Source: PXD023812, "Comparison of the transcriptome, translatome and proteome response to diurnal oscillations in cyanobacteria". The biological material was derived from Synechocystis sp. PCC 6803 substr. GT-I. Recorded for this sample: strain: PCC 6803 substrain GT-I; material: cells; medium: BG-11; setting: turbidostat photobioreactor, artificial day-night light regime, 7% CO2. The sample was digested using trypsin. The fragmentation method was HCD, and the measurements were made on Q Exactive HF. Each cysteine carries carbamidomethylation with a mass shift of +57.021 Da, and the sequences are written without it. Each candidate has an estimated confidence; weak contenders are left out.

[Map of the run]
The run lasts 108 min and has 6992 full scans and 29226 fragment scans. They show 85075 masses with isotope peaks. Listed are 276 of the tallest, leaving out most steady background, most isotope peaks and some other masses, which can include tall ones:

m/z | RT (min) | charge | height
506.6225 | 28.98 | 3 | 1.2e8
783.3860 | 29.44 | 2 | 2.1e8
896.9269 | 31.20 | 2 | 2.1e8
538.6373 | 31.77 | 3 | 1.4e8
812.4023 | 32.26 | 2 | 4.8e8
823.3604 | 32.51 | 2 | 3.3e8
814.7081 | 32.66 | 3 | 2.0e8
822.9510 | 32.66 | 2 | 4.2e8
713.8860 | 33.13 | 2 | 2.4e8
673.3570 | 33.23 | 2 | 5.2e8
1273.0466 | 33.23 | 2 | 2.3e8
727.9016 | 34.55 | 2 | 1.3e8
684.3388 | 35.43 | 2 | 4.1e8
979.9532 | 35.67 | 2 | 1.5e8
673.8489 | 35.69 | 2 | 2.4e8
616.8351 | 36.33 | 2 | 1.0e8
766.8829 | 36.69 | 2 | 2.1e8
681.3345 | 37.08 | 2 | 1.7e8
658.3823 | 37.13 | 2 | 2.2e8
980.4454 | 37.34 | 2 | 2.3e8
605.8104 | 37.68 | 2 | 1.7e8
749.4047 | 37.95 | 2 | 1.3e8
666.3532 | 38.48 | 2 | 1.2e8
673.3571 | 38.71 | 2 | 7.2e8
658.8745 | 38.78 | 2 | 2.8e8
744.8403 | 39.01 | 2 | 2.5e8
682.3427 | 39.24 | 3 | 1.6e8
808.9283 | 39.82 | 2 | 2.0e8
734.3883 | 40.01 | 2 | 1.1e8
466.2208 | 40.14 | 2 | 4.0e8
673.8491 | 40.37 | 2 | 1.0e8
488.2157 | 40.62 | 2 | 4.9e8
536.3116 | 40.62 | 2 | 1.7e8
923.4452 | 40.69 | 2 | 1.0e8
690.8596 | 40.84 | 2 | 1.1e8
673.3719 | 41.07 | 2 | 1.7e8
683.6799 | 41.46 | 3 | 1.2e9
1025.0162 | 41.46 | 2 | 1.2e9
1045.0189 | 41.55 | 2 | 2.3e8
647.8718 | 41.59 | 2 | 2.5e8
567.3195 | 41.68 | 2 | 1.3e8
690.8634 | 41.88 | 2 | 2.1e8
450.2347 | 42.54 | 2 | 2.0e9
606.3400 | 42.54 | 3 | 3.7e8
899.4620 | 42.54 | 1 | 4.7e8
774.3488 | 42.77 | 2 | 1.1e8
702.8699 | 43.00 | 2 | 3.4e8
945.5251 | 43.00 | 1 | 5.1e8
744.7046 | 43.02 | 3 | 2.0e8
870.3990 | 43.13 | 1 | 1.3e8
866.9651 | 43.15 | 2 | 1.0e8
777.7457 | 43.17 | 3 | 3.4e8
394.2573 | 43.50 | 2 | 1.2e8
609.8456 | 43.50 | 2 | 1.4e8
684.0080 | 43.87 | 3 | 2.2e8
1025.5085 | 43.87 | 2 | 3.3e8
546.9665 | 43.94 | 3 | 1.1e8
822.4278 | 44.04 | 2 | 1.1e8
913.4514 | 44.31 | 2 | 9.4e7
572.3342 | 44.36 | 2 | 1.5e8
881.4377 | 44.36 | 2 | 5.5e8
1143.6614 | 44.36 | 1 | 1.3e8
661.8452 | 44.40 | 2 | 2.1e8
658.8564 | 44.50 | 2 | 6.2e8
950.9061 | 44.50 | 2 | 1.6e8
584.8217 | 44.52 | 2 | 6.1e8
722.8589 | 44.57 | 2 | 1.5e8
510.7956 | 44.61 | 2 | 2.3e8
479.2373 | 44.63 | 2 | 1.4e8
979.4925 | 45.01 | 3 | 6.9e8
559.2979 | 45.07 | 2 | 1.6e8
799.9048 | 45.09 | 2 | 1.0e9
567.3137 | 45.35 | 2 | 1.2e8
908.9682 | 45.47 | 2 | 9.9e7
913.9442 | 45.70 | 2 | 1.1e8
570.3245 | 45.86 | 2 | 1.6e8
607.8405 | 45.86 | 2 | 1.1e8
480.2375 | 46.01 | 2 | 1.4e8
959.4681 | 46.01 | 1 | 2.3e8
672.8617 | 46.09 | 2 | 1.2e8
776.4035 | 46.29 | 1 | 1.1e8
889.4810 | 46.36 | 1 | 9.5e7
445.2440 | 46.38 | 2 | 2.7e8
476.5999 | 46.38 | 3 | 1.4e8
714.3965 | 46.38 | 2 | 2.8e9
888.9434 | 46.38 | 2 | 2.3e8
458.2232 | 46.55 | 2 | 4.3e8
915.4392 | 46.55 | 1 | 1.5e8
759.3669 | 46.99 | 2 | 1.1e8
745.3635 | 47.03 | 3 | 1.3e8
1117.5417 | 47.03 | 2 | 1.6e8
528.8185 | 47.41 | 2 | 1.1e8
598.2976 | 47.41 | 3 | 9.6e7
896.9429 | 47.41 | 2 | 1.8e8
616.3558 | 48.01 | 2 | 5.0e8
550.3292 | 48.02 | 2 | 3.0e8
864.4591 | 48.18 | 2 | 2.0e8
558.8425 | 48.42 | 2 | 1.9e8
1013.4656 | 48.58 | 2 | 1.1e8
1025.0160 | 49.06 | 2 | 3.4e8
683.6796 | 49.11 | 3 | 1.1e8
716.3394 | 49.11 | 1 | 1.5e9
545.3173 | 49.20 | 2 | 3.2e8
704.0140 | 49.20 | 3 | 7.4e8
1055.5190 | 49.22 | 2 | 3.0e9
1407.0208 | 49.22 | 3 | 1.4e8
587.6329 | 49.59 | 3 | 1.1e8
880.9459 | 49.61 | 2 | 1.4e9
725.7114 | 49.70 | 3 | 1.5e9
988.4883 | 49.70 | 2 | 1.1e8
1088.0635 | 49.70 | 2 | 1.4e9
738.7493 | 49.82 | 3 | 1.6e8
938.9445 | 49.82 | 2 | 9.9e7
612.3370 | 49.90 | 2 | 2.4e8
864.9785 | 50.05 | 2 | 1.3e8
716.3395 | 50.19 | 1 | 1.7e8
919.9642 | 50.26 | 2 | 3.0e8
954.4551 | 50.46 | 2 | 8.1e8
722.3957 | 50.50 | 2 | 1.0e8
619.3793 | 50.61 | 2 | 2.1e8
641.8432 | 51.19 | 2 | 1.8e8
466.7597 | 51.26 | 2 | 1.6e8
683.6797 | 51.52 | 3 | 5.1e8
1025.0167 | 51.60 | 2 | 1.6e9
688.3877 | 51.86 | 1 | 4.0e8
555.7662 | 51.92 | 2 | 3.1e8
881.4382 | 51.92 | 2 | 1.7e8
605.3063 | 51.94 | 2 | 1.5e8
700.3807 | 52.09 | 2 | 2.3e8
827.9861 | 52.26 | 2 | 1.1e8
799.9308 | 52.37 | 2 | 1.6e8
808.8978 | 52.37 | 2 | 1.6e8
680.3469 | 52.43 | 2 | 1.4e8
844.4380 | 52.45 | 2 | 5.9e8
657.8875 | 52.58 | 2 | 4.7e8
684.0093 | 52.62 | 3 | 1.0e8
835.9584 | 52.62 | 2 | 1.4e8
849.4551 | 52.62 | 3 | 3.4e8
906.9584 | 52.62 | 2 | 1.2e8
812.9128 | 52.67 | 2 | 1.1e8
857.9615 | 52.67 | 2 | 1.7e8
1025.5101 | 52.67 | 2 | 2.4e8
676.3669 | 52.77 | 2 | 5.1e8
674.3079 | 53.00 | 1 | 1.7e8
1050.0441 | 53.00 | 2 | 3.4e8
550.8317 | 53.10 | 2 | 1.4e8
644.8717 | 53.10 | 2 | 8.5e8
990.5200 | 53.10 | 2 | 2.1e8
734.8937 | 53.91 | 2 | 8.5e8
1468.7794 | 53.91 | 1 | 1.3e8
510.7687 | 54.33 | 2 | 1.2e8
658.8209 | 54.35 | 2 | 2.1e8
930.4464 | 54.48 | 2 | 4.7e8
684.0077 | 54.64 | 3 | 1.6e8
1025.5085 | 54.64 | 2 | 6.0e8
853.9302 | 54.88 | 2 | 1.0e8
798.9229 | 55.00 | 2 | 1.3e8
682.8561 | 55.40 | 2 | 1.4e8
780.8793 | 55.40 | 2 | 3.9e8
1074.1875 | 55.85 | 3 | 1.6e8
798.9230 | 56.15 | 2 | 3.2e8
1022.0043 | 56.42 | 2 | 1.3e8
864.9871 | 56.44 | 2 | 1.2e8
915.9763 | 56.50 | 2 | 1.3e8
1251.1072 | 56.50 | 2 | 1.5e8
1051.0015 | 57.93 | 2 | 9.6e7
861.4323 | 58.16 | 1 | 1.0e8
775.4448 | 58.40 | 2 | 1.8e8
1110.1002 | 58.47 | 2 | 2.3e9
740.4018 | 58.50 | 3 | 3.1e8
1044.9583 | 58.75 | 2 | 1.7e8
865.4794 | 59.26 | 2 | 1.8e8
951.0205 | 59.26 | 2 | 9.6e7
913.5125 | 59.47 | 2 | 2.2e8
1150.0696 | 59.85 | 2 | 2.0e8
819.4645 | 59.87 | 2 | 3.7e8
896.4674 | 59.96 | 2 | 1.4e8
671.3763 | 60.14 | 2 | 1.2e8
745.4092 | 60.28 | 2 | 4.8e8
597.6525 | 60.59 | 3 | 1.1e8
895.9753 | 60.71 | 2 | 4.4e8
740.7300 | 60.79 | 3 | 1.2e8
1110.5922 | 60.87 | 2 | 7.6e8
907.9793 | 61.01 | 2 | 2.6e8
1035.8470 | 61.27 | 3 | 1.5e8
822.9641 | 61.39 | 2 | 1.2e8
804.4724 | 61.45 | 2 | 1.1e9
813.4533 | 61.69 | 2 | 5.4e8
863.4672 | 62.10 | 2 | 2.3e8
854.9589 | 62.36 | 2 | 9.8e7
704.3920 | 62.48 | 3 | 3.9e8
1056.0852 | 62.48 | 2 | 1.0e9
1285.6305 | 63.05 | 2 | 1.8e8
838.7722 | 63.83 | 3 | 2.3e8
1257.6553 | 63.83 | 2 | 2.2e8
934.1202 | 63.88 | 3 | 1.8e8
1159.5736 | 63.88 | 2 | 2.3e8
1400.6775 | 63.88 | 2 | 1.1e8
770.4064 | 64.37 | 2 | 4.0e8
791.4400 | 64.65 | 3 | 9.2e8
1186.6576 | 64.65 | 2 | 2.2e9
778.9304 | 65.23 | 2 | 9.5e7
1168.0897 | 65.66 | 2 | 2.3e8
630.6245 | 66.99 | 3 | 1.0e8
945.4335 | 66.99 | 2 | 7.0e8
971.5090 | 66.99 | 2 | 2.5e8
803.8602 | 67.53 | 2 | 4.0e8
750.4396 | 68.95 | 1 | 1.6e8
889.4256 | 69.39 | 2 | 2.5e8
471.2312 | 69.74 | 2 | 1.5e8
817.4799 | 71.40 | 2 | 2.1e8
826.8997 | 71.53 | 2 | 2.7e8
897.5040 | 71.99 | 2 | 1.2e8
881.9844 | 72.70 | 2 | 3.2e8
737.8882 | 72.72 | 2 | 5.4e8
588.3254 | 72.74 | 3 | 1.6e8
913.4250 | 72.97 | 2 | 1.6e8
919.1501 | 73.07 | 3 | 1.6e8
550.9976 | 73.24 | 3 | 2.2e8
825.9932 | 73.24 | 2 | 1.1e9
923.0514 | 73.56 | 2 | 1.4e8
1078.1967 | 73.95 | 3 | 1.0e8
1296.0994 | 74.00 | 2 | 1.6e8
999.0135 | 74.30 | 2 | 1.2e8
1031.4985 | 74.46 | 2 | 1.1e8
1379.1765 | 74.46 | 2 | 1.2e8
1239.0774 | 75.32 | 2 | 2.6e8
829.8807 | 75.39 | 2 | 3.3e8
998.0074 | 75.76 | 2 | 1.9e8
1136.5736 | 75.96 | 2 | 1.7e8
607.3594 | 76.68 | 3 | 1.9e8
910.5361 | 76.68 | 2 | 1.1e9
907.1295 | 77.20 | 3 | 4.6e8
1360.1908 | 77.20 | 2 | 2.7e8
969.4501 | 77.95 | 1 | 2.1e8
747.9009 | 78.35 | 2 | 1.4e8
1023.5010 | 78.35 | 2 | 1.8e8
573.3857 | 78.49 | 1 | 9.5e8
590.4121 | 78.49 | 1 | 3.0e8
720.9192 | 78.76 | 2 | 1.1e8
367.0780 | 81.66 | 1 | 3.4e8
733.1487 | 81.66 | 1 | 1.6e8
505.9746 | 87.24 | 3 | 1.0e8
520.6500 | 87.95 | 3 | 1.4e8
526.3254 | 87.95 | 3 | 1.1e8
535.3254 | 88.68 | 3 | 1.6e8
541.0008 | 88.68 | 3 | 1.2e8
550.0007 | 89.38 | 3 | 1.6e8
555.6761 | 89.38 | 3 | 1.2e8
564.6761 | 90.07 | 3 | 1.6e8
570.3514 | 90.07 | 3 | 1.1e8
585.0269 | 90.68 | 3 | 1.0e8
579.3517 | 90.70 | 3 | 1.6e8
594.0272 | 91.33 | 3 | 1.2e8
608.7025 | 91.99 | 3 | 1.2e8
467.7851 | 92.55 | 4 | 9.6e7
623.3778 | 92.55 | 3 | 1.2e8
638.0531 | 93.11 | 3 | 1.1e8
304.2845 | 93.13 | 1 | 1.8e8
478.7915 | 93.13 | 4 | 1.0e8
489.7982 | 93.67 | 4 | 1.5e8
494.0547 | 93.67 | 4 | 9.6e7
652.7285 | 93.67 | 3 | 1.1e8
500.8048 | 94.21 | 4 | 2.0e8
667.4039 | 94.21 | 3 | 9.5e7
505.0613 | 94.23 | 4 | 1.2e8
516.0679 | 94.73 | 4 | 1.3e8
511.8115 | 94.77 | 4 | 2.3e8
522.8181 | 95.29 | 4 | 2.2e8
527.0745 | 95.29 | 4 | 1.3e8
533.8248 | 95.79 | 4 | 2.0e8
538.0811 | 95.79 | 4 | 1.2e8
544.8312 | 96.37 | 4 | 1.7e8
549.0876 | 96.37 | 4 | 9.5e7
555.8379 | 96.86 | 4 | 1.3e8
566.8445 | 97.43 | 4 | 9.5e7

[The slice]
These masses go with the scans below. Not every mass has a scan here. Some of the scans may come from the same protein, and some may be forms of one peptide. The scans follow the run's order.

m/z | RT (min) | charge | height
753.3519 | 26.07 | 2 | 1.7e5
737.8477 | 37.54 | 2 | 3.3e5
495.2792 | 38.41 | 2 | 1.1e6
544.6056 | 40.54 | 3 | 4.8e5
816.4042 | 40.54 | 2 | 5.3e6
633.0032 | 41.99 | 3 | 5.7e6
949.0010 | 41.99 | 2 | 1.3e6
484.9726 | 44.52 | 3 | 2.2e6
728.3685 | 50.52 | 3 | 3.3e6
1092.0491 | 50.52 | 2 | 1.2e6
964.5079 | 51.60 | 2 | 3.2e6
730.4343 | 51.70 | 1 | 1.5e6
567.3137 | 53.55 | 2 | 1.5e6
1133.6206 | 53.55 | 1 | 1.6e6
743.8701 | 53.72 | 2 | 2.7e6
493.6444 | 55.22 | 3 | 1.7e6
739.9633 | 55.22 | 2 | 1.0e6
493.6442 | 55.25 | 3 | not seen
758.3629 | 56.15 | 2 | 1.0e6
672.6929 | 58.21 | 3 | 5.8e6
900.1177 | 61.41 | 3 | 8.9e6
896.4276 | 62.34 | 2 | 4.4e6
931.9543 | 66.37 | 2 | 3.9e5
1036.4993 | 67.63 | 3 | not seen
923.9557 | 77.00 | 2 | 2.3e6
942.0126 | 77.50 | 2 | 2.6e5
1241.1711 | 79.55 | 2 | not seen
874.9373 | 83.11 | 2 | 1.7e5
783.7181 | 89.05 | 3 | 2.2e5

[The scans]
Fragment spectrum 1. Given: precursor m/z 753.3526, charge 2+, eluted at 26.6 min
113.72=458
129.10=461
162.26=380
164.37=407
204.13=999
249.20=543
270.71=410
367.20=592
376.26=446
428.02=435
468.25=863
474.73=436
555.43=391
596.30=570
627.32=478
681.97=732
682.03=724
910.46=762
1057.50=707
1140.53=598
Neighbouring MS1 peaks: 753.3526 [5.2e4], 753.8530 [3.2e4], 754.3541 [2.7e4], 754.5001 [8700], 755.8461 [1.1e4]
Leading candidate: TSIM[Oxidation]M[Oxidation]NTVQTYGK
Confidence in the match: near certain
Ions assigned: y2 at 204.13, y3 at 367.20, y4 at 468.25, y5 at 596.30, y8 at 910.46, y9 at 1057.50, y1-H2O at 129.10, y10-CH4SO at 1140.53

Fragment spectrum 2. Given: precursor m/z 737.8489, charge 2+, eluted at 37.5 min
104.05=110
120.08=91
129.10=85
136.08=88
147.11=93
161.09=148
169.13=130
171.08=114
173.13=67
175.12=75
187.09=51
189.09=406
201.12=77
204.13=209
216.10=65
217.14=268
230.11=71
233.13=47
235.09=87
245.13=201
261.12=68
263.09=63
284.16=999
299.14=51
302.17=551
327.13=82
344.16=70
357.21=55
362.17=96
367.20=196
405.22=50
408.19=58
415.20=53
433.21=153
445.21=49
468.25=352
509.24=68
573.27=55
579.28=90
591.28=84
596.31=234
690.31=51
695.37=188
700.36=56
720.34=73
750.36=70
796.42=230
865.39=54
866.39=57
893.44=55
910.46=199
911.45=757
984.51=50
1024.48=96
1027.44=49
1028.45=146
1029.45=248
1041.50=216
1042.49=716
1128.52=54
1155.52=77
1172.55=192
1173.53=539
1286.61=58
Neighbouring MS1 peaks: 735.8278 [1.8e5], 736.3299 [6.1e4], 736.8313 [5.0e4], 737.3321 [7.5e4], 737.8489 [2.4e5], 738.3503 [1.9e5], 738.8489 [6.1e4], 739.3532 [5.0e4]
Compared with scan 1, the neutral mass is about 31.01 Da lighter. Recurring here: that scan's y2, y3, y4 and y5.
Leading candidate: TSIMMN[Deamidated]TVQTYGK
Confidence in the match: near certain
Ions assigned: y1 at 147.11, y2 at 204.13, y3 at 367.20, y4 at 468.25, y5 at 596.31, y6 at 695.37, y7 at 796.42, y8 at 911.45, y9 at 1042.49, y10 at 1173.53, y11 at 1286.61, b2 at 189.09, b3 at 302.17, b4 at 433.21, y1-H2O at 129.10, y5-NH3 at 579.28, y8-H2O at 893.44, y9-H2O at 1024.48, y10-H2O at 1155.52, b2-H2O at 171.08, b3-H2O at 284.16, b4-H2O at 415.20, a2 at 161.09, a4 at 405.22, SI-CO internal at 173.13, SI internal at 201.12, IM-CO internal at 217.14, QT internal at 230.11, MM-CO internal at 235.09, IM internal at 245.13, MM internal at 263.09, immonium M at 104.05, immonium Y at 136.08

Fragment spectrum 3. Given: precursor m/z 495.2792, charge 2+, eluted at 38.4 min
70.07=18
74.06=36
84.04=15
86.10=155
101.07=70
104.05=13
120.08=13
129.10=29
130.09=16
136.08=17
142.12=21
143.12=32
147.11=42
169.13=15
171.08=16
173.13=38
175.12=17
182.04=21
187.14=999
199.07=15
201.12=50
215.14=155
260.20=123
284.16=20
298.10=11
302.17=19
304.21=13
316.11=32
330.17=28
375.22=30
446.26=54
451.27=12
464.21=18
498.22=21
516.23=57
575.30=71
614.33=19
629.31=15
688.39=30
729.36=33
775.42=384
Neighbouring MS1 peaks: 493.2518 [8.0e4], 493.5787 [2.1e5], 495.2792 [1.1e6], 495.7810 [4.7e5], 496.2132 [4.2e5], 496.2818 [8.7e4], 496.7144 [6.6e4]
Leading candidate: TISLEADLK
Confidence in the match: near certain
Ions assigned: y1 at 147.11, y2 at 260.20, y3 at 375.22, y4 at 446.26, y5 at 575.30, y6 at 688.39, y7 at 775.42, b2 at 215.14, b3 at 302.17, y1-H2O at 129.10, y1-NH3 at 130.09, b3-H2O at 284.16, a1 at 74.06, a2 at 187.14, IS-CO internal at 173.13, IS internal at 201.12, EAD-H2O internal at 298.10, EAD internal at 316.11, SLE internal at 330.17, immonium E-H2O at 84.04, immonium L/I at 86.10

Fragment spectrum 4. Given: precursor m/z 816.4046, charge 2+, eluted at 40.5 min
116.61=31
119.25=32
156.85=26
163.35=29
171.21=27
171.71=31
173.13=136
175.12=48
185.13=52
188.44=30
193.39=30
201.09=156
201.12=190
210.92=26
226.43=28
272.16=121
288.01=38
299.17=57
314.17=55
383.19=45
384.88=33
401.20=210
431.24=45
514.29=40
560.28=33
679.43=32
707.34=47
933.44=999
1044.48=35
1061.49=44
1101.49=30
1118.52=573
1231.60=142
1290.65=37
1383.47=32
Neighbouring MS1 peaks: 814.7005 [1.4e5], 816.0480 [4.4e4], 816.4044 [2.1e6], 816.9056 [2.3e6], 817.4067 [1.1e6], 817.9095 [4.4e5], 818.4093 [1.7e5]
Leading candidate: SLAELGQPEFEQQR
Confidence in the match: near certain
Ions assigned: y1 at 175.12, y3 at 431.24, y4 at 560.28, y5 at 707.34, y7 at 933.44, y8 at 1061.49, y9 at 1118.52, y10 at 1231.60, b2 at 201.12, b3 at 272.16, b4 at 401.20, b5 at 514.29, y8-NH3 at 1044.48, y9-NH3 at 1101.49, b4-H2O at 383.19, a2 at 173.13, LA internal at 185.13, AE internal at 201.09, LGQ internal at 299.17, LAE internal at 314.17

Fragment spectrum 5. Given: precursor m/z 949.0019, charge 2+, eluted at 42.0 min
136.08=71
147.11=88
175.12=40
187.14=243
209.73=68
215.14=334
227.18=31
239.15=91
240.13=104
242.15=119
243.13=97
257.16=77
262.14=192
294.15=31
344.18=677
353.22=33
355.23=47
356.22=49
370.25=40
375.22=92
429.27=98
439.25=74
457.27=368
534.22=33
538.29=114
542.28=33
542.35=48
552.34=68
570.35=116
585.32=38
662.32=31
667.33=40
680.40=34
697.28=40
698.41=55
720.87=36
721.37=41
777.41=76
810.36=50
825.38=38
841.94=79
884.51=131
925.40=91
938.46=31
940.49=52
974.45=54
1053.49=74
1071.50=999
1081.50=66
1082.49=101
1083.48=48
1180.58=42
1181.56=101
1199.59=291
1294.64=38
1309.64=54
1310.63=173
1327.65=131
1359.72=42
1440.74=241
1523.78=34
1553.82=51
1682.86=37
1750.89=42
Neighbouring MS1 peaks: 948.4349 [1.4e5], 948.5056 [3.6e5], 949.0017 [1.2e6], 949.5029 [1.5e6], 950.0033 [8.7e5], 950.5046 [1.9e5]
Leading candidate: TLEILQKPGSYEYLDK
Confidence in the match: near certain
Ions assigned: y1 at 147.11, y2 at 262.14, y3 at 375.22, y4 at 538.29, y5 at 667.33, y8 at 974.45, y9 at 1071.50, y10 at 1199.59, y11 at 1327.65, y12 at 1440.74, y12^2 at 720.87, y13 at 1553.82, y13^2 at 777.41, y14 at 1682.86, y14^2 at 841.94, b2 at 215.14, b3 at 344.18, b4 at 457.27, b5 at 570.35, b6 at 698.41, b12 at 1359.72, b15 at 1750.89, y9-H2O at 1053.49, y11-H2O at 1309.64, y11-NH3 at 1310.63, b4-H2O at 439.25, b5-H2O at 552.34, b6-H2O at 680.40, a2 at 187.14, a4 at 429.27, a5 at 542.35, parent-NH3^2 at 940.49, IL internal at 227.18, LQ internal at 242.15, LE internal at 243.13, QK internal at 257.16, ILQ internal at 355.23, LEI internal at 356.22, LQK internal at 370.25, PGSYE internal at 534.22, PGSYEY internal at 697.28, immonium Y at 136.08, y12^2 13C at 721.37

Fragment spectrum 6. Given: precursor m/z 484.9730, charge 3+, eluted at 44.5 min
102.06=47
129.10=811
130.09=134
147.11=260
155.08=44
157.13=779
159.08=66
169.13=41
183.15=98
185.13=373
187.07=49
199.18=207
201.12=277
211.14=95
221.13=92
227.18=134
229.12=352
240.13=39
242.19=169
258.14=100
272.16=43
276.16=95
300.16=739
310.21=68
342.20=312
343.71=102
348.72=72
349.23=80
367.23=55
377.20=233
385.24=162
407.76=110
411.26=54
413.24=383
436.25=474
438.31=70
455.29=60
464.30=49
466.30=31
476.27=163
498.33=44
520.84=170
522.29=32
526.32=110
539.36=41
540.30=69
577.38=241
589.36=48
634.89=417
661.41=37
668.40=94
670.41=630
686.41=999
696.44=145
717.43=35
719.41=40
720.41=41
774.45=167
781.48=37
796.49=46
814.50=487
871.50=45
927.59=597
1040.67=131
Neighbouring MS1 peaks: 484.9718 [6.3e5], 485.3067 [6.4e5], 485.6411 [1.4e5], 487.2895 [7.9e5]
Leading candidate: LADLIIKPIVTEK
Confidence in the match: near certain
Ions assigned: y1 at 147.11, y2 at 276.16, y3 at 377.20, y4 at 476.27, y5 at 589.36, y6 at 686.41, y6^2 at 343.71, y7 at 814.50, y7^2 at 407.76, y8 at 927.59, y8^2 at 464.30, y9 at 1040.67, y9^2 at 520.84, y10^2 at 577.38, y11^2 at 634.89, y12^2 at 670.41, b2 at 185.13, b3 at 300.16, b4 at 413.24, b5 at 526.32, y1-H2O at 129.10, y1-NH3 at 130.09, y2-H2O at 258.14, y6-H2O at 668.40, y7-H2O at 796.49, y12-H2O^2 at 661.41, a2 at 157.13, a3 at 272.16, a4 at 385.24, a5 at 498.33, AD-CO internal at 159.08, PI-CO internal at 183.15, AD internal at 187.07, LI-CO internal at 199.18, VT internal at 201.12, PI internal at 211.14, LI internal at 227.18, DL internal at 229.12, IK internal at 242.19, PIV internal at 310.21, DLI internal at 342.20, PIVT internal at 411.26, KPIV internal at 438.31, DLII internal at 455.29, PIVTE internal at 540.30, immonium E at 102.06

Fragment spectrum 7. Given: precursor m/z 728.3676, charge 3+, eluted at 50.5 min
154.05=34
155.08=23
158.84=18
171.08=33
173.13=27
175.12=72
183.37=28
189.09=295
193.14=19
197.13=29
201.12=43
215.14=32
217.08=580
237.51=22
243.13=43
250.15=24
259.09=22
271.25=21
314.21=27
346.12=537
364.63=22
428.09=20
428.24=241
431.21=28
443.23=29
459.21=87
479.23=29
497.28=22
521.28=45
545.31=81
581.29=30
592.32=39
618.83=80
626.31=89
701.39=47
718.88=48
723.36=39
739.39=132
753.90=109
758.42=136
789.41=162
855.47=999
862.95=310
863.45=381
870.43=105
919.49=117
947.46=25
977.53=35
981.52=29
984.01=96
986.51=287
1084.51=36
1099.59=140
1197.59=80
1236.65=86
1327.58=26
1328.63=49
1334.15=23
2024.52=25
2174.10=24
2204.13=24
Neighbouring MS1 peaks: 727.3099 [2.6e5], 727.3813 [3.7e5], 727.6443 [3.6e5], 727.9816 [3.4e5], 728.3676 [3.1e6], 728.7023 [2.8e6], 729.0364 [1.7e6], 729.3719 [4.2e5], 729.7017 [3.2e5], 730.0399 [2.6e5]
Leading candidate: SEEIFAAAQHLMPGGVSSPVR
Confidence in the match: near certain
Ions assigned: y1 at 175.12, y5 at 545.31, y7 at 701.39, y8 at 758.42, y9 at 855.47, y9^2 at 428.24, y10 at 986.51, y11 at 1099.59, y12 at 1236.65, y12^2 at 618.83, y15^2 at 753.90, y16^2 at 789.41, y17^2 at 862.95, y18^2 at 919.49, y19^2 at 984.01, b2 at 217.08, b3 at 346.12, b4 at 459.21, b10 at 1084.51, b11 at 1197.59, b12 at 1328.63, a2 at 189.09, a4 at 431.21, PG internal at 155.08, PV internal at 197.13, EI-CO internal at 215.14, EI internal at 243.13, EE internal at 259.09, y17^2 13C at 863.45

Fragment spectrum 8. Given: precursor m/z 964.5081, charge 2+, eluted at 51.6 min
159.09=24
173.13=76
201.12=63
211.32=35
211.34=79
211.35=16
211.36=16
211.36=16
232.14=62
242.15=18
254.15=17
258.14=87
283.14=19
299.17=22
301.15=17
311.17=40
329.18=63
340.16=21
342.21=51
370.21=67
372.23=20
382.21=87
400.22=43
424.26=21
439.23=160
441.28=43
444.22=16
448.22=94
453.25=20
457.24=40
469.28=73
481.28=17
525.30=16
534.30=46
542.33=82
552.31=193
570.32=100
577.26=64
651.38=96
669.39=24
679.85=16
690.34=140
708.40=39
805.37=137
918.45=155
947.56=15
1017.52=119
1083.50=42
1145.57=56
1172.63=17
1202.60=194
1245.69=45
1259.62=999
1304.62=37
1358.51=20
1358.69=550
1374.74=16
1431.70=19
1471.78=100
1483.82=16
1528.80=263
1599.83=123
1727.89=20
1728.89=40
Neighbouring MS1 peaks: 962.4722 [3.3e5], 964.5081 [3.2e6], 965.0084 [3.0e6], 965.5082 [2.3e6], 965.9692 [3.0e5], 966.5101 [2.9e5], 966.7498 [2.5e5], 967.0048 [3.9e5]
Leading candidate: TVGAAGLVGGQVLDLESEGR
Confidence in the match: near certain
Ions assigned: y2 at 232.14, y4 at 448.22, y5 at 577.26, y6 at 690.34, y7 at 805.37, y8 at 918.45, y9 at 1017.52, y10 at 1145.57, y11 at 1202.60, y12 at 1259.62, y13 at 1358.69, y13^2 at 679.85, y14 at 1471.78, y15 at 1528.80, y16 at 1599.83, y18 at 1727.89, b2 at 201.12, b3 at 258.14, b4 at 329.18, b5 at 400.22, b6 at 457.24, b7 at 570.32, b8 at 669.39, b4-H2O at 311.17, b5-H2O at 382.21, b6-H2O at 439.23, b7-H2O at 552.31, b8-H2O at 651.38, b9-H2O at 708.40, a2 at 173.13, a5 at 372.23, a7 at 542.33, AGL internal at 242.15, VGAA internal at 299.17, y18 13C at 1728.89

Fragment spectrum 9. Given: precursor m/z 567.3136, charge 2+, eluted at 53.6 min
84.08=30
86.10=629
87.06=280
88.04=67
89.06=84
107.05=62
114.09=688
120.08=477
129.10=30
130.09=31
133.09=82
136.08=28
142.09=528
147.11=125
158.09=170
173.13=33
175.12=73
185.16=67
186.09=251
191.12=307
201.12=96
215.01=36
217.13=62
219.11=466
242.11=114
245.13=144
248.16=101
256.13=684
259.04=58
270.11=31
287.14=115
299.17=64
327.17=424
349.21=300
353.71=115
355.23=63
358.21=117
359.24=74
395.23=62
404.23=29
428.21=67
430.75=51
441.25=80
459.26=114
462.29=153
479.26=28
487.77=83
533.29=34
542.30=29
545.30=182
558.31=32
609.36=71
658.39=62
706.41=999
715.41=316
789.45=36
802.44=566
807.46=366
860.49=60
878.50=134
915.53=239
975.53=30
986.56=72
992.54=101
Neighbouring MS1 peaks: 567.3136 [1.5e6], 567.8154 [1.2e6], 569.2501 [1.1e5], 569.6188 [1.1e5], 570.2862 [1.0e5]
Leading candidate: [Acetyl]-VNATPFITTK
Confidence in the match: near certain
Ions assigned: y1 at 147.11, y2 at 248.16, y3 at 349.21, y4 at 462.29, y5 at 609.36, y6 at 706.41, y6^2 at 353.71, y7 at 807.46, y7^2 at 404.23, y8 at 878.50, y9 at 992.54, b1 at 142.09, b2 at 256.13, b3 at 327.17, b4 at 428.21, y1-H2O at 129.10, y1-NH3 at 130.09, y7-H2O at 789.45, y7-H2O^2 at 395.23, y8-H2O at 860.49, y8-H2O^2 at 430.75, y9-H2O^2 at 487.77, a1 at 114.09, a3 at 299.17, parent-H2O^2 at 558.31, NA-CO internal at 158.09, NA internal at 186.09, PF-CO internal at 217.13, PF internal at 245.13, NAT internal at 287.14, PFI internal at 358.21, TPFI internal at 459.26, immonium K-NH3 at 84.08, immonium L/I at 86.10, immonium N at 87.06, immonium F at 120.08

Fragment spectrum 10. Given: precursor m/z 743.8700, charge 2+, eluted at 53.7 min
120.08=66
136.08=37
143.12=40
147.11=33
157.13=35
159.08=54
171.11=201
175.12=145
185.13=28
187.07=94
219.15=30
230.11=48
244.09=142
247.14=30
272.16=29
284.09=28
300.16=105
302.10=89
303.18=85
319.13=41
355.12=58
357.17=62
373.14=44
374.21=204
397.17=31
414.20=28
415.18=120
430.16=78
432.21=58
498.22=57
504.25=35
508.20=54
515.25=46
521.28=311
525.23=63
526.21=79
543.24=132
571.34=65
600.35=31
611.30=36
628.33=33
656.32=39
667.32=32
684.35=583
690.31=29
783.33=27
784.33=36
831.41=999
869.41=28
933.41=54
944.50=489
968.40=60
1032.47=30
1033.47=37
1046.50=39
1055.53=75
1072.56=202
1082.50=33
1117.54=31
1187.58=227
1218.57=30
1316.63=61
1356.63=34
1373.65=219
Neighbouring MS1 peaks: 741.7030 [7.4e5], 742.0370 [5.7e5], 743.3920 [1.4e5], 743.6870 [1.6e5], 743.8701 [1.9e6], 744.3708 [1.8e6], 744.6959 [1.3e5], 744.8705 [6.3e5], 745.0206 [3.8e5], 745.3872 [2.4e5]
Leading candidate: IGEDQLFYFAQR
Confidence in the match: near certain
Ions assigned: y1 at 175.12, y2 at 303.18, y3 at 374.21, y4 at 521.28, y5 at 684.35, y6 at 831.41, y7 at 944.50, y8 at 1072.56, y9 at 1187.58, y10 at 1316.63, y11 at 1373.65, b2 at 171.11, b3 at 300.16, b4 at 415.18, b5 at 543.24, b6 at 656.32, y4-NH3 at 504.25, y5-NH3 at 667.32, y8-NH3 at 1055.53, y11-NH3 at 1356.63, b4-H2O at 397.17, b5-H2O at 525.23, b5-NH3 at 526.21, a2 at 143.12, a3 at 272.16, a5 at 515.25, a6 at 628.33, GE-CO internal at 159.08, GE internal at 187.07, DQ internal at 244.09, GED-H2O internal at 284.09, GED internal at 302.10, EDQ-H2O internal at 355.12, DQL internal at 357.17, EDQ internal at 373.14, GEDQ internal at 430.16, immonium F at 120.08, immonium Y at 136.08

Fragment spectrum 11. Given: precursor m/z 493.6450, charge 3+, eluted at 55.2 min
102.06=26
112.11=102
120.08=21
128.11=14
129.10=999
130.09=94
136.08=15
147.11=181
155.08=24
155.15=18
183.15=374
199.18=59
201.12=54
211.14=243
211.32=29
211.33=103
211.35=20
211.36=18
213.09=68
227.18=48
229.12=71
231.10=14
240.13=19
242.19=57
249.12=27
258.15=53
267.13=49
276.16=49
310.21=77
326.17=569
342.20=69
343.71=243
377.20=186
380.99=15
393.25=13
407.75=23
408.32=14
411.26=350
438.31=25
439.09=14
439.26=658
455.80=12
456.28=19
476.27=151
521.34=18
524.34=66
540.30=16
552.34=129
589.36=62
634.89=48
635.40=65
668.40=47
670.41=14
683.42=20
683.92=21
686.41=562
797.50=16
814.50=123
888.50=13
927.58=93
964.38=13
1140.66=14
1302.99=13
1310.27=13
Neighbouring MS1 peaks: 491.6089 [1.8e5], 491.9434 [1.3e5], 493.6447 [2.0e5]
Relative to scan 6, the neutral mass is about 26.02 Da heavier. Recurring here: scan 6's y5, y6, y6^2, y7, y7^2, y8, y11^2 and y12^2. Moved by the same mass: that scan's b2 to 211.14, b3 to 326.17, b4 to 439.26, b5 to 552.34.
Leading candidate: [Delta:H(2)C(2)]-LADLIIKPIVTEK
Confidence in the match: very likely
Ions assigned: y1 at 147.11, y2 at 276.16, y3 at 377.20, y4 at 476.27, y5 at 589.36, y6 at 686.41, y6^2 at 343.71, y7 at 814.50, y7^2 at 407.75, y8 at 927.58, y11^2 at 634.89, y12^2 at 670.41, b2 at 211.14, b3 at 326.17, b4 at 439.26, b5 at 552.34, y1-H2O at 129.10, y1-NH3 at 130.09, y2-H2O at 258.15, y6-H2O at 668.40, a1 at 112.11, a2 at 183.15, a4 at 411.26, a5 at 524.34, LI-CO internal at 199.18, VT internal at 201.12, TE-H2O internal at 213.09, LI internal at 227.18, DL internal at 229.12, TE internal at 231.10, IK internal at 242.19, PIV internal at 310.21, DLI internal at 342.20, KPIV internal at 438.31, PIVTE internal at 540.30, immonium E at 102.06, y11^2 13C at 635.40

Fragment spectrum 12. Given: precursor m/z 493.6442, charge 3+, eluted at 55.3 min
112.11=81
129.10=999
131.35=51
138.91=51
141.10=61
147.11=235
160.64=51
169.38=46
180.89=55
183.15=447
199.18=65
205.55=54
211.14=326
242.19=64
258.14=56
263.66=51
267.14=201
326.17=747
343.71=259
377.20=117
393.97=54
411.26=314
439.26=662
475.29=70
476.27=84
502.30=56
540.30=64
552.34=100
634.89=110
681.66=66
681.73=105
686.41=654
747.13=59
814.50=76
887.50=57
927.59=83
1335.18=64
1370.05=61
The same precursor as scan 11 and at about the same time. Shared peaks include scan 11's y1, y3, y4, y6, y6^2, y7, y8 and y11^2.
Leading candidate: [Delta:H(2)C(2)]-LADLIIKPIVTEK
Confidence in the match: very likely
Ions assigned: y1 at 147.11, y3 at 377.20, y4 at 476.27, y6 at 686.41, y6^2 at 343.71, y7 at 814.50, y8 at 927.59, y11^2 at 634.89, b2 at 211.14, b3 at 326.17, b4 at 439.26, b5 at 552.34, y1-H2O at 129.10, y2-H2O at 258.14, a1 at 112.11, a2 at 183.15, a4 at 411.26, IK internal at 242.19, PIVTE internal at 540.30

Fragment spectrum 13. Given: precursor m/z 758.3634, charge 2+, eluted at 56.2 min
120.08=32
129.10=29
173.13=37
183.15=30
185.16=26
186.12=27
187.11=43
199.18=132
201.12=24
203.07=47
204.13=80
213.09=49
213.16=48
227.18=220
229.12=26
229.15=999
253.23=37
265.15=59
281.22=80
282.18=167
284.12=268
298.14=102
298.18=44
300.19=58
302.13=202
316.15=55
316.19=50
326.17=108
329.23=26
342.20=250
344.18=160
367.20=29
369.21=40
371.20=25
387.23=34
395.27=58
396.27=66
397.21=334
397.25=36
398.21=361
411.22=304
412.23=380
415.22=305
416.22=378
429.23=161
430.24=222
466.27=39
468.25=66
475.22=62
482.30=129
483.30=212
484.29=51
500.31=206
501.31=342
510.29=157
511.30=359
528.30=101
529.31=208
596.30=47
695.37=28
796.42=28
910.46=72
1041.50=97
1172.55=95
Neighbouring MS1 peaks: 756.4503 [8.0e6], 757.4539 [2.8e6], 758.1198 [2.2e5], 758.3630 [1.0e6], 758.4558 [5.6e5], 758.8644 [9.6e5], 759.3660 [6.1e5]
Relative to scan 1, the neutral mass is about 10.02 Da heavier. Recurring here: that scan's y2, y3, y4, y5 and y8.
Leading candidate: [Acetyl]-TSIMMNTVQTYGK
Confidence in the match: very likely
Ions assigned: y2 at 204.13, y3 at 367.20, y4 at 468.25, y5 at 596.30, y6 at 695.37, y7 at 796.42, y8 at 910.46, y9 at 1041.50, y10 at 1172.55, b3 at 344.18, b4 at 475.22, y1-H2O at 129.10, y2-H2O at 186.12, y2-NH3 at 187.11, b2-H2O at 213.09, b3-H2O at 326.17, a3 at 316.19

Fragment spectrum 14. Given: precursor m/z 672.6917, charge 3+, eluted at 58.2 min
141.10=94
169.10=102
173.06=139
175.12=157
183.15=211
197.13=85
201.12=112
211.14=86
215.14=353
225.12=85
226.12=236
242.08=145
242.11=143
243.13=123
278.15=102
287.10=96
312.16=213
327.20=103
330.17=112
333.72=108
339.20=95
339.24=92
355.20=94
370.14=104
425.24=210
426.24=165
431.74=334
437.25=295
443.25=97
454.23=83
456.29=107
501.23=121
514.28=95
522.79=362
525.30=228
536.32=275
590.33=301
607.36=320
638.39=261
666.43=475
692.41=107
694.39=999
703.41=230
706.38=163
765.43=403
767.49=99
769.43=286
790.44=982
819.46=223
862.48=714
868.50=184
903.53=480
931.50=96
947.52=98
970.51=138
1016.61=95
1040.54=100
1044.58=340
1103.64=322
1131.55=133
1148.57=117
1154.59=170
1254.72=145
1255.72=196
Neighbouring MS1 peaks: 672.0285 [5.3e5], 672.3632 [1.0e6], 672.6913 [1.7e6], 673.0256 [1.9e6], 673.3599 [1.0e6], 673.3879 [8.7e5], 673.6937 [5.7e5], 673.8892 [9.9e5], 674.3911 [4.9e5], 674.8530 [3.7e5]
Leading candidate: SPGLAVLMVGDNPASAVYVR
Confidence in the match: near certain
Ions assigned: y1 at 175.12, y3 at 437.25, y4 at 536.32, y5 at 607.36, y6 at 694.39, y7 at 765.43, y8 at 862.48, y8^2 at 431.74, y11 at 1148.57, b3 at 242.11, b4 at 355.20, b5 at 426.24, b6 at 525.30, b7 at 638.39, b8 at 769.43, b9 at 868.50, b11 at 1040.54, b12 at 1154.59, y5-NH3 at 590.33, y11-NH3 at 1131.55, a4 at 327.20, PA-CO internal at 141.10, PA internal at 169.10, GD internal at 173.06, GDN internal at 287.10, PGLA internal at 339.20
Probably mixed in: ELSLLSLSQLSR (2+, m/z 673.39): b2 at 243.13, b3 at 330.17, b4 at 443.25, y6 at 703.41, y7 at 790.44, y8 at 903.53, y9 at 1016.61, y10 at 1103.64

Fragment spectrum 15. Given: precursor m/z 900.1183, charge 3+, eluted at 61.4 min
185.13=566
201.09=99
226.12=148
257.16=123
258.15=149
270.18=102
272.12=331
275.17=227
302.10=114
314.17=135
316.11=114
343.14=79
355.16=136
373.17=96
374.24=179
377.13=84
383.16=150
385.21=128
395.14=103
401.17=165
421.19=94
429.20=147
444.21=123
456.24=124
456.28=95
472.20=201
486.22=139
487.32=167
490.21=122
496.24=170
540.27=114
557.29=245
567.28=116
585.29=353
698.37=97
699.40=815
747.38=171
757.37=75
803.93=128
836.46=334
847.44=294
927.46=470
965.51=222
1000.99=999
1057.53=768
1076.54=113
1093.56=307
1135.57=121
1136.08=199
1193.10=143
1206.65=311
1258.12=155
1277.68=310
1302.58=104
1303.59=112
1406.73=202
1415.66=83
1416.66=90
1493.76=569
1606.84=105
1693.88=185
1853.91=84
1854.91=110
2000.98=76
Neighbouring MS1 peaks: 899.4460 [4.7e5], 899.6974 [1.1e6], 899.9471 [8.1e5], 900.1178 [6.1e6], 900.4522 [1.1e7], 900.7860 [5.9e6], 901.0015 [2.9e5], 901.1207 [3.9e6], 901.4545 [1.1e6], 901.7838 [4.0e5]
Leading candidate: LAEDGVIFCSISEALQEHPDLVQK
Confidence in the match: near certain
Ions assigned: y2 at 275.17, y3 at 374.24, y4 at 487.32, y6 at 699.40, y7 at 836.46, y8 at 965.51, y9 at 1093.56, y10 at 1206.65, y11 at 1277.68, y12 at 1406.73, y13 at 1493.76, y13^2 at 747.38, y14 at 1606.84, y14^2 at 803.93, y15 at 1693.88, y15^2 at 847.44, y16 at 1853.91, y16^2 at 927.46, y17 at 2000.98, y17^2 at 1000.99, y18^2 at 1057.53, y20^2 at 1135.57, y21^2 at 1193.10, b2 at 185.13, b3 at 314.17, b4 at 429.20, b5 at 486.22, b6 at 585.29, b7 at 698.37, y2-H2O at 257.16, y2-NH3 at 258.15, y9-NH3 at 1076.54, b6-H2O at 567.28, a6 at 557.29, AE internal at 201.09, GVI internal at 270.18, DGV internal at 272.12, EDG internal at 302.10, AED internal at 316.11, FCS-H2O internal at 377.13, DGVI internal at 385.21, FCS internal at 395.14, EDGV internal at 401.17, IFC internal at 421.19, DLVQ internal at 456.24, y20^2 13C at 1136.08, y16 13C at 1854.91

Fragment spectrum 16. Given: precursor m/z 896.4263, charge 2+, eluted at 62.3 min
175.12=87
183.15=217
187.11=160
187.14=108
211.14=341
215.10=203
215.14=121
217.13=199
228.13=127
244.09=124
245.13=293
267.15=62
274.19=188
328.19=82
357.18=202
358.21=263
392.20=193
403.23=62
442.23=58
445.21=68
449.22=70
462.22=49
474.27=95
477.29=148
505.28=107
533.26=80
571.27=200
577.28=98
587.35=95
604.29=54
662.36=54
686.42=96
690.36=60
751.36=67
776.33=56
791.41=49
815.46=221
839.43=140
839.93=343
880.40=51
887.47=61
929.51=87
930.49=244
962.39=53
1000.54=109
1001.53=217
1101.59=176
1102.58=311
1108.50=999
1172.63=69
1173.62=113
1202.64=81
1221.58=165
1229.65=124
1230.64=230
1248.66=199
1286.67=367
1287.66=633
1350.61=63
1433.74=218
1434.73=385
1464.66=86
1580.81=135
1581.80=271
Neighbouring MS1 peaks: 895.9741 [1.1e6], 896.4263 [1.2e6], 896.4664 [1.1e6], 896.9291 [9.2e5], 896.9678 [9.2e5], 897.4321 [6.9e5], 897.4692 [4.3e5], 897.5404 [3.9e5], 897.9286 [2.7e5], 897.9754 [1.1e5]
Leading candidate: DVLNELPMEFAAEADK
Confidence in the match: near certain
Ions assigned: y4 at 462.22, y5 at 533.26, y6 at 604.29, y7 at 751.36, y8 at 880.40, y10 at 1108.50, y11 at 1221.58, y12 at 1350.61, y13 at 1464.66, b2 at 215.10, b3 at 328.19, b4 at 442.23, b5 at 571.27, a2 at 187.11, LNE internal at 357.18
Probably mixed in: LPFFGGATANEVLAEVR (2+, m/z 895.97): y1 at 175.12, b2 at 211.14, y2 at 274.19, b3 at 358.21, y3 at 403.23, y4 at 474.27, b4 at 505.28, y5 at 587.35, y6 at 686.42, b7 at 690.36, b8 at 791.41, y7 at 815.46, y8 at 929.51, y9 at 1000.54, y10 at 1101.59, y11 at 1172.63, y12 at 1229.65, y13 at 1286.67, y14 at 1433.74, y15 at 1580.81

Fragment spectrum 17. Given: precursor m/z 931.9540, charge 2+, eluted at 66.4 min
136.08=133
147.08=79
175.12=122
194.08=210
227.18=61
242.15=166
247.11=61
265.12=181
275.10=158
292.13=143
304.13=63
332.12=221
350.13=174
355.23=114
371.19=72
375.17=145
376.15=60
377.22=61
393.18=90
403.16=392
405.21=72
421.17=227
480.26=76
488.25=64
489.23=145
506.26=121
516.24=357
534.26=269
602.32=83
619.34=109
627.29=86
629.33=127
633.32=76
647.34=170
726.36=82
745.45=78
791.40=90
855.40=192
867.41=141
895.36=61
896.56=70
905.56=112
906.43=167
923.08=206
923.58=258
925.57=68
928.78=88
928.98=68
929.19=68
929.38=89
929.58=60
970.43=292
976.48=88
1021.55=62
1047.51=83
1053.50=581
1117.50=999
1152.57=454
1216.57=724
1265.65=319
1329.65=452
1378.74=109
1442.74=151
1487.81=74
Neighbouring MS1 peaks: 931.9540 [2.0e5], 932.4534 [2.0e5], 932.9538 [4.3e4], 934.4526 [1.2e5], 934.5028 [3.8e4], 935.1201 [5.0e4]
Leading candidate: EYGALLVFDEVM[Oxidation]TGFR
Confidence in the match: near certain
Ions assigned: y1 at 175.12, y4 at 480.26, y5 at 627.29, y6 at 726.36, y7 at 855.40, y8 at 970.43, y9 at 1117.50, y10 at 1216.57, y11 at 1329.65, y12 at 1442.74, b3 at 350.13, b4 at 421.17, b5 at 534.26, b6 at 647.34, y7-CH4SO at 791.40, y8-CH4SO at 906.43, y9-CH4SO at 1053.50, y10-CH4SO at 1152.57, y11-CH4SO at 1265.65, y12-CH4SO at 1378.74, b2-H2O at 275.10, b3-H2O at 332.12, b4-H2O at 403.16, b5-H2O at 516.24, b6-H2O at 629.33, a2 at 265.12, a4 at 393.18, a5 at 506.26, a6 at 619.34, LL internal at 227.18, GAL internal at 242.15, VM[Oxidation] internal at 247.11, YGA internal at 292.13, GALL internal at 355.23, EVM[Oxidation] internal at 376.15, YGAL internal at 405.21, immonium Y at 136.08

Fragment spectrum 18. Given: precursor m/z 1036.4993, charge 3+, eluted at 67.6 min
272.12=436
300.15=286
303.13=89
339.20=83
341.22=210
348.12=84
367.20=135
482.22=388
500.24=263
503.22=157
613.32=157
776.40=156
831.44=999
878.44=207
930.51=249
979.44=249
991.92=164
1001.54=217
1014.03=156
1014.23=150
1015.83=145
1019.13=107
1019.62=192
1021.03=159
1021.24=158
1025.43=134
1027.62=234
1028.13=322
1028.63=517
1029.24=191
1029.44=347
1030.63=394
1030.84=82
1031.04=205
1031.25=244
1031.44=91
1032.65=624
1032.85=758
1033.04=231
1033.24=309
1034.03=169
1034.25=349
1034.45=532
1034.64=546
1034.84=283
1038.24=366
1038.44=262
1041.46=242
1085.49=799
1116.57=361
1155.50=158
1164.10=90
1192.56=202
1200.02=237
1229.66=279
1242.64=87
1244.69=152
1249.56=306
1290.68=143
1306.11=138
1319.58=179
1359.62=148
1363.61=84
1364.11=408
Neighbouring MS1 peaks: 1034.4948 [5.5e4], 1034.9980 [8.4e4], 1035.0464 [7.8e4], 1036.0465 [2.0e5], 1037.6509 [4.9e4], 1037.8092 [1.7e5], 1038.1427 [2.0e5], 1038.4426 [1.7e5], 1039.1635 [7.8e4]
Leading candidate: GTSFGAPCAQENVLAEM[Oxidation]VIDAVPSIEMVR
Confidence in the match: toss-up
Ions assigned: y7 at 831.44, y8 at 930.51, y9 at 1001.54, y10 at 1116.57, y11 at 1229.66, b13 at 1319.58, b6-H2O at 503.22

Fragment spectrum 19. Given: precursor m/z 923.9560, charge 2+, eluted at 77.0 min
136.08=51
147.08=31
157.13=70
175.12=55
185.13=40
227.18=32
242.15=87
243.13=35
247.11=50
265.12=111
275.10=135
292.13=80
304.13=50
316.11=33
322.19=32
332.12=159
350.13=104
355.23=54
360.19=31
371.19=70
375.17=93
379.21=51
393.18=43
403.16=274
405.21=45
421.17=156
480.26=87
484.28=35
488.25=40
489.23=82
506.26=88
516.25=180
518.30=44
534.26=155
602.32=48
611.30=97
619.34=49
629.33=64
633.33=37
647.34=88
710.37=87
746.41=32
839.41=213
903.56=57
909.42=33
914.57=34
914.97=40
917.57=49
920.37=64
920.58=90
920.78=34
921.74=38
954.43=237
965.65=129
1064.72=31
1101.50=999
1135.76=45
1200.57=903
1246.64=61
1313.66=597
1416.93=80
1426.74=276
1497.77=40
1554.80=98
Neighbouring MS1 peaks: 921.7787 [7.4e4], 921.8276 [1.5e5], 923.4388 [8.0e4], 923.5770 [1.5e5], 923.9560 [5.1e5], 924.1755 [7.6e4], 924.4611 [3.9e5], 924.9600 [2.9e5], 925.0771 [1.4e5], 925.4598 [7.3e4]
Relative to scan 17, this peptide measures about 16.00 Da lighter. Shared peaks include that scan's b3, b4, b5, b6, y1 and y4. Shifted by that mass: scan 17's y5 to 611.30, y6 to 710.37, y7 to 839.41, y8 to 954.43, y9 to 1101.50.
Leading candidate: EYGALLVFDEVMTGFR
Confidence in the match: near certain
Ions assigned: y1 at 175.12, y2 at 322.19, y3 at 379.21, y4 at 480.26, y5 at 611.30, y6 at 710.37, y7 at 839.41, y8 at 954.43, y9 at 1101.50, y10 at 1200.57, y11 at 1313.66, y12 at 1426.74, y13 at 1497.77, y14 at 1554.80, b3 at 350.13, b4 at 421.17, b5 at 534.26, b6 at 647.34, b7 at 746.41, b2-H2O at 275.10, b3-H2O at 332.12, b4-H2O at 403.16, b5-H2O at 516.25, b6-H2O at 629.33, a2 at 265.12, a4 at 393.18, a5 at 506.26, a6 at 619.34, AL-CO internal at 157.13, AL internal at 185.13, LL internal at 227.18, GAL internal at 242.15, YGA internal at 292.13, GALL internal at 355.23, YGAL internal at 405.21, immonium Y at 136.08

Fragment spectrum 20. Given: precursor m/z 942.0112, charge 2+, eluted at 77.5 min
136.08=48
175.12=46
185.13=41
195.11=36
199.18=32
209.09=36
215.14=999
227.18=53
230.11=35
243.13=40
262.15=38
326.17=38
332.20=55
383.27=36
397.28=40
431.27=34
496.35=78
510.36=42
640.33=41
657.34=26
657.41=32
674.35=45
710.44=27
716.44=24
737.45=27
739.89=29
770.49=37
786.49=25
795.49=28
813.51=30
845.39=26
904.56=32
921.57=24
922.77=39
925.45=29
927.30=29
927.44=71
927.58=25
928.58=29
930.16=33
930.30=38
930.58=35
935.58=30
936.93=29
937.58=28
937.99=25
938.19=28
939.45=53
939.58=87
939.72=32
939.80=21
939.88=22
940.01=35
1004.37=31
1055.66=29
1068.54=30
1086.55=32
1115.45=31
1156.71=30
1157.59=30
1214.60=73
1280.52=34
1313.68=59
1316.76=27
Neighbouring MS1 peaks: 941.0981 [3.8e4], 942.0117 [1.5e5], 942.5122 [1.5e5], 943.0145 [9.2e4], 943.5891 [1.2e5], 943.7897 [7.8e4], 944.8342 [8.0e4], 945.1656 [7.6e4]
Leading candidate: ALFVENPDSIAGVILEPV
Confidence in the match: near certain
Ions assigned: y2 at 215.14, b2 at 185.13, b3 at 332.20, b4 at 431.27, b6 at 674.35, b10 at 1086.55, b11 at 1157.59, b12 at 1214.60, b13 at 1313.68, y3-H2O at 326.17, b10-H2O at 1068.54, IL-CO internal at 199.18, IL internal at 227.18, LE internal at 243.13, GVIL internal at 383.27

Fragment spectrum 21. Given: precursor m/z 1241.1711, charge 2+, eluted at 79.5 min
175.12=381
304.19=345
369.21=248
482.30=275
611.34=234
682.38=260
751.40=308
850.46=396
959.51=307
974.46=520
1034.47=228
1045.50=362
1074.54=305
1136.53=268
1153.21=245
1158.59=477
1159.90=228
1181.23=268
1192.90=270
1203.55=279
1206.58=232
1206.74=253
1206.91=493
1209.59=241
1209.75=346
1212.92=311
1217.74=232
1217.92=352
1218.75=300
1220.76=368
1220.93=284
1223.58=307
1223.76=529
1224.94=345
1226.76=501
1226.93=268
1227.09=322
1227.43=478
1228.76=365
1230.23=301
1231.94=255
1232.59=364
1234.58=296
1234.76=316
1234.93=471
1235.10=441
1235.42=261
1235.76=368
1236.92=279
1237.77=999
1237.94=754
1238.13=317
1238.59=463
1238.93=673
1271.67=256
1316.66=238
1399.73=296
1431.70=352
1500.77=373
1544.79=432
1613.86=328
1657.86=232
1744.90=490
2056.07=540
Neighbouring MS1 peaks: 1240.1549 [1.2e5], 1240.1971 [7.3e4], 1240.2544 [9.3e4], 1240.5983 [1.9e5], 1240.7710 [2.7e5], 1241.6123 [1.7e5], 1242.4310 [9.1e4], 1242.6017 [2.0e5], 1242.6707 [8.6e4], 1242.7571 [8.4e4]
Leading candidate: [Delta:H(2)C(2)]-TGALLEASVLTGAILAGATGEQQQR
Confidence in the match: likely
Ions assigned: y1 at 175.12, y9 at 974.46, y10 at 1045.50, y11 at 1158.59, y12 at 1271.67, y14 at 1399.73, y15 at 1500.77, y16 at 1613.86, b4 at 369.21, b5 at 482.30, b6 at 611.34, b7 at 682.38, b8-H2O at 751.40, b9-H2O at 850.46

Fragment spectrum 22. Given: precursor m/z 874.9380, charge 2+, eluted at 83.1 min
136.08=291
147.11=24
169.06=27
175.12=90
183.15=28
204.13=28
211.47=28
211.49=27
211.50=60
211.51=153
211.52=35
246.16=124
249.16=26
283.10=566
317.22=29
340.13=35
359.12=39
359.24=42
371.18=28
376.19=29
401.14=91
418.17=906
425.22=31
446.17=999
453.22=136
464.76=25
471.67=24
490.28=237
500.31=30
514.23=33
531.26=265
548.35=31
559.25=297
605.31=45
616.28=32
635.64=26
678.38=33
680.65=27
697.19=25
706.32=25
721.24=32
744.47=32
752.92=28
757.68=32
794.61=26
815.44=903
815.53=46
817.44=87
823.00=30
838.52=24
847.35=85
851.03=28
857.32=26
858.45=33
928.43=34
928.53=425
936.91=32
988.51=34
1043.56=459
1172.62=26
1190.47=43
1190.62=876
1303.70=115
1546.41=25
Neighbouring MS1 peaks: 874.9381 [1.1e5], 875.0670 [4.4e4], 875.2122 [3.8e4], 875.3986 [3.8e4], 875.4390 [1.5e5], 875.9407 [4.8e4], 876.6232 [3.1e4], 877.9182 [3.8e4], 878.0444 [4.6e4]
Leading candidate: [Gln->pyro-Glu]-QGNYIFDLPIDMIAR
Confidence in the match: near certain
Ions assigned: y1 at 175.12, y2 at 246.16, y3 at 359.24, y4 at 490.28, y5 at 605.31, y7 at 815.44, y8 at 928.53, y8^2 at 464.76, y9 at 1043.56, y10 at 1190.62, y11 at 1303.70, b2 at 169.06, b3 at 283.10, b4 at 446.17, b5 at 559.25, b6 at 706.32, y10-H2O at 1172.62, a4 at 418.17, a5 at 531.26, IFD internal at 376.19, immonium Y at 136.08

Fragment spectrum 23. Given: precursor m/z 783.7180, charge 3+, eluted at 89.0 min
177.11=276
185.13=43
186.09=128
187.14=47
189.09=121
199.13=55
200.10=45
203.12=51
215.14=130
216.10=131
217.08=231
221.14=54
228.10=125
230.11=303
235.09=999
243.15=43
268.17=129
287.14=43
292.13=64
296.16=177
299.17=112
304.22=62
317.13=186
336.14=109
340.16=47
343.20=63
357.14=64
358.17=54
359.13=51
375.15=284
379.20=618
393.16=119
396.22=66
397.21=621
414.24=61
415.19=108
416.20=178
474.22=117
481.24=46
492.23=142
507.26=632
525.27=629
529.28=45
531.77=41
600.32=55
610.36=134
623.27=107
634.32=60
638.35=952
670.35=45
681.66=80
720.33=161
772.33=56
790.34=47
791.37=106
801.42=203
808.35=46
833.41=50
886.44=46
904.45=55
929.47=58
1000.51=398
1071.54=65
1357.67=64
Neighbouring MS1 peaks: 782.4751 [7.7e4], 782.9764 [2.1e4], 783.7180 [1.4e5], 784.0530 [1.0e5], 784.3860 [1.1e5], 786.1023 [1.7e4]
Leading candidate: [Gln->pyro-Glu]-QALTQIYQAASQAALGQMVGTSE
Confidence in the match: near certain
Ions assigned: y2 at 235.09, y3 at 336.14, y4 at 393.16, y5 at 492.23, y6 at 623.27, y8 at 808.35, b3 at 296.16, b4 at 397.21, b5 at 525.27, b6 at 638.35, b7 at 801.42, b8 at 929.47, b9 at 1000.51, b10 at 1071.54, b13 at 1357.67, y2-H2O at 217.08, y4-H2O at 375.15, y5-H2O at 474.22, y8-H2O at 790.34, b4-H2O at 379.20, b5-H2O at 507.26, a3 at 268.17, a6 at 610.36, AL internal at 185.13, GQ internal at 186.09, LT-CO internal at 187.14, TS internal at 189.09, QA internal at 200.10, LT internal at 215.14, SQ internal at 216.10, TQ internal at 230.11, ASQ internal at 287.14, YQ internal at 292.13, LGQ internal at 299.17, GQM internal at 317.13, LTQ internal at 343.20, QAAS internal at 358.17, ALTQ internal at 414.24, GQMV internal at 416.20

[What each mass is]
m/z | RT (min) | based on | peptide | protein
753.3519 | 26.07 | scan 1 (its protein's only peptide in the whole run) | TSIM[Oxidation]M[Oxidation]NTVQTYGK | Slr0607 protein (P74754) (rests on one peptide)
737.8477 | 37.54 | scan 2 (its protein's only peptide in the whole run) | TSIMMN[Deamidated]TVQTYGK | Slr0607 protein (P74754) (rests on one peptide)
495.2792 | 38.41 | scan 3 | TISLEADLK | pheS
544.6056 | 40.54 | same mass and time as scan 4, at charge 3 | SLAELGQPEFEQQR | pcyA
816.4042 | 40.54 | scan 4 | SLAELGQPEFEQQR | pcyA
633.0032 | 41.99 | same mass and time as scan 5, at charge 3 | TLEILQKPGSYEYLDK | hemL
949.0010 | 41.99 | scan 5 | TLEILQKPGSYEYLDK | hemL
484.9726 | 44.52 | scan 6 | LADLIIKPIVTEK | rplW
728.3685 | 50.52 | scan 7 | SEEIFAAAQHLMPGGVSSPVR | hemL
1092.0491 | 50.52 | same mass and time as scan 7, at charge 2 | SEEIFAAAQHLMPGGVSSPVR | hemL
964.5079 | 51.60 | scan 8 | TVGAAGLVGGQVLDLESEGR | crtE
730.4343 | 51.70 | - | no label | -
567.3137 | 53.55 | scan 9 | [Acetyl]-VNATPFITTK | hemL
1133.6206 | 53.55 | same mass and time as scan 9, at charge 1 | [Acetyl]-VNATPFITTK | hemL
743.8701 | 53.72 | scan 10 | IGEDQLFYFAQR | slr0074
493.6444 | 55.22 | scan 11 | [Delta:H(2)C(2)]-LADLIIKPIVTEK | rplW
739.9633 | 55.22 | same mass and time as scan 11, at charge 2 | [Delta:H(2)C(2)]-LADLIIKPIVTEK | rplW
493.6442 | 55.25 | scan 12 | [Delta:H(2)C(2)]-LADLIIKPIVTEK | rplW
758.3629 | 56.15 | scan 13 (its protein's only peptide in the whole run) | [Acetyl]-TSIMMNTVQTYGK | Slr0607 protein (P74754) (rests on one peptide)
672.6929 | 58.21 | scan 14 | SPGLAVLMVGDNPASAVYVR | folD
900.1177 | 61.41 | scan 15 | LAEDGVIFCSISEALQEHPDLVQK | slr0074
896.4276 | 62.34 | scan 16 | DVLNELPMEFAAEADK | slr0074
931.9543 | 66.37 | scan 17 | EYGALLVFDEVM[Oxidation]TGFR | hemL
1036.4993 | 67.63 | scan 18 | GTSFGAPCAQENVLAEM[Oxidation]VIDAVPSIEMVR (uncertain) | hemL, if the peptide is right
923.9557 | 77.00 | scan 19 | EYGALLVFDEVMTGFR | hemL
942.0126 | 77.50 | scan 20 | ALFVENPDSIAGVILEPV | hemL
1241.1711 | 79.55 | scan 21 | [Delta:H(2)C(2)]-TGALLEASVLTGAILAGATGEQQQR (uncertain) | crtE, if the peptide is right
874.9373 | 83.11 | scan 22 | [Gln->pyro-Glu]-QGNYIFDLPIDMIAR | Sll1367 protein (P74544)
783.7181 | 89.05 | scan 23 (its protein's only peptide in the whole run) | [Gln->pyro-Glu]-QALTQIYQAASQAALGQMVGTSE | Slr1429 protein (P74538) (rests on one peptide)

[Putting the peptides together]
- Scans 5, 7, 9, 17, 19 and 20: 5 peptides of Glutamate-1-semialdehyde 2,1-aminomutase (hemL, Q55665). These scans cover residues 2-32, 197-214, 237-252 and 319-334 of its 433 residues. Scan 18 may belong here too.
- Scans 10, 15 and 16: 3 peptides of Iron-sulfur cluster assembly SufBD family protein slr0074 (slr0074, Q55790). These scans cover residues 143-166, 425-436 and 454-469 of its 480 residues.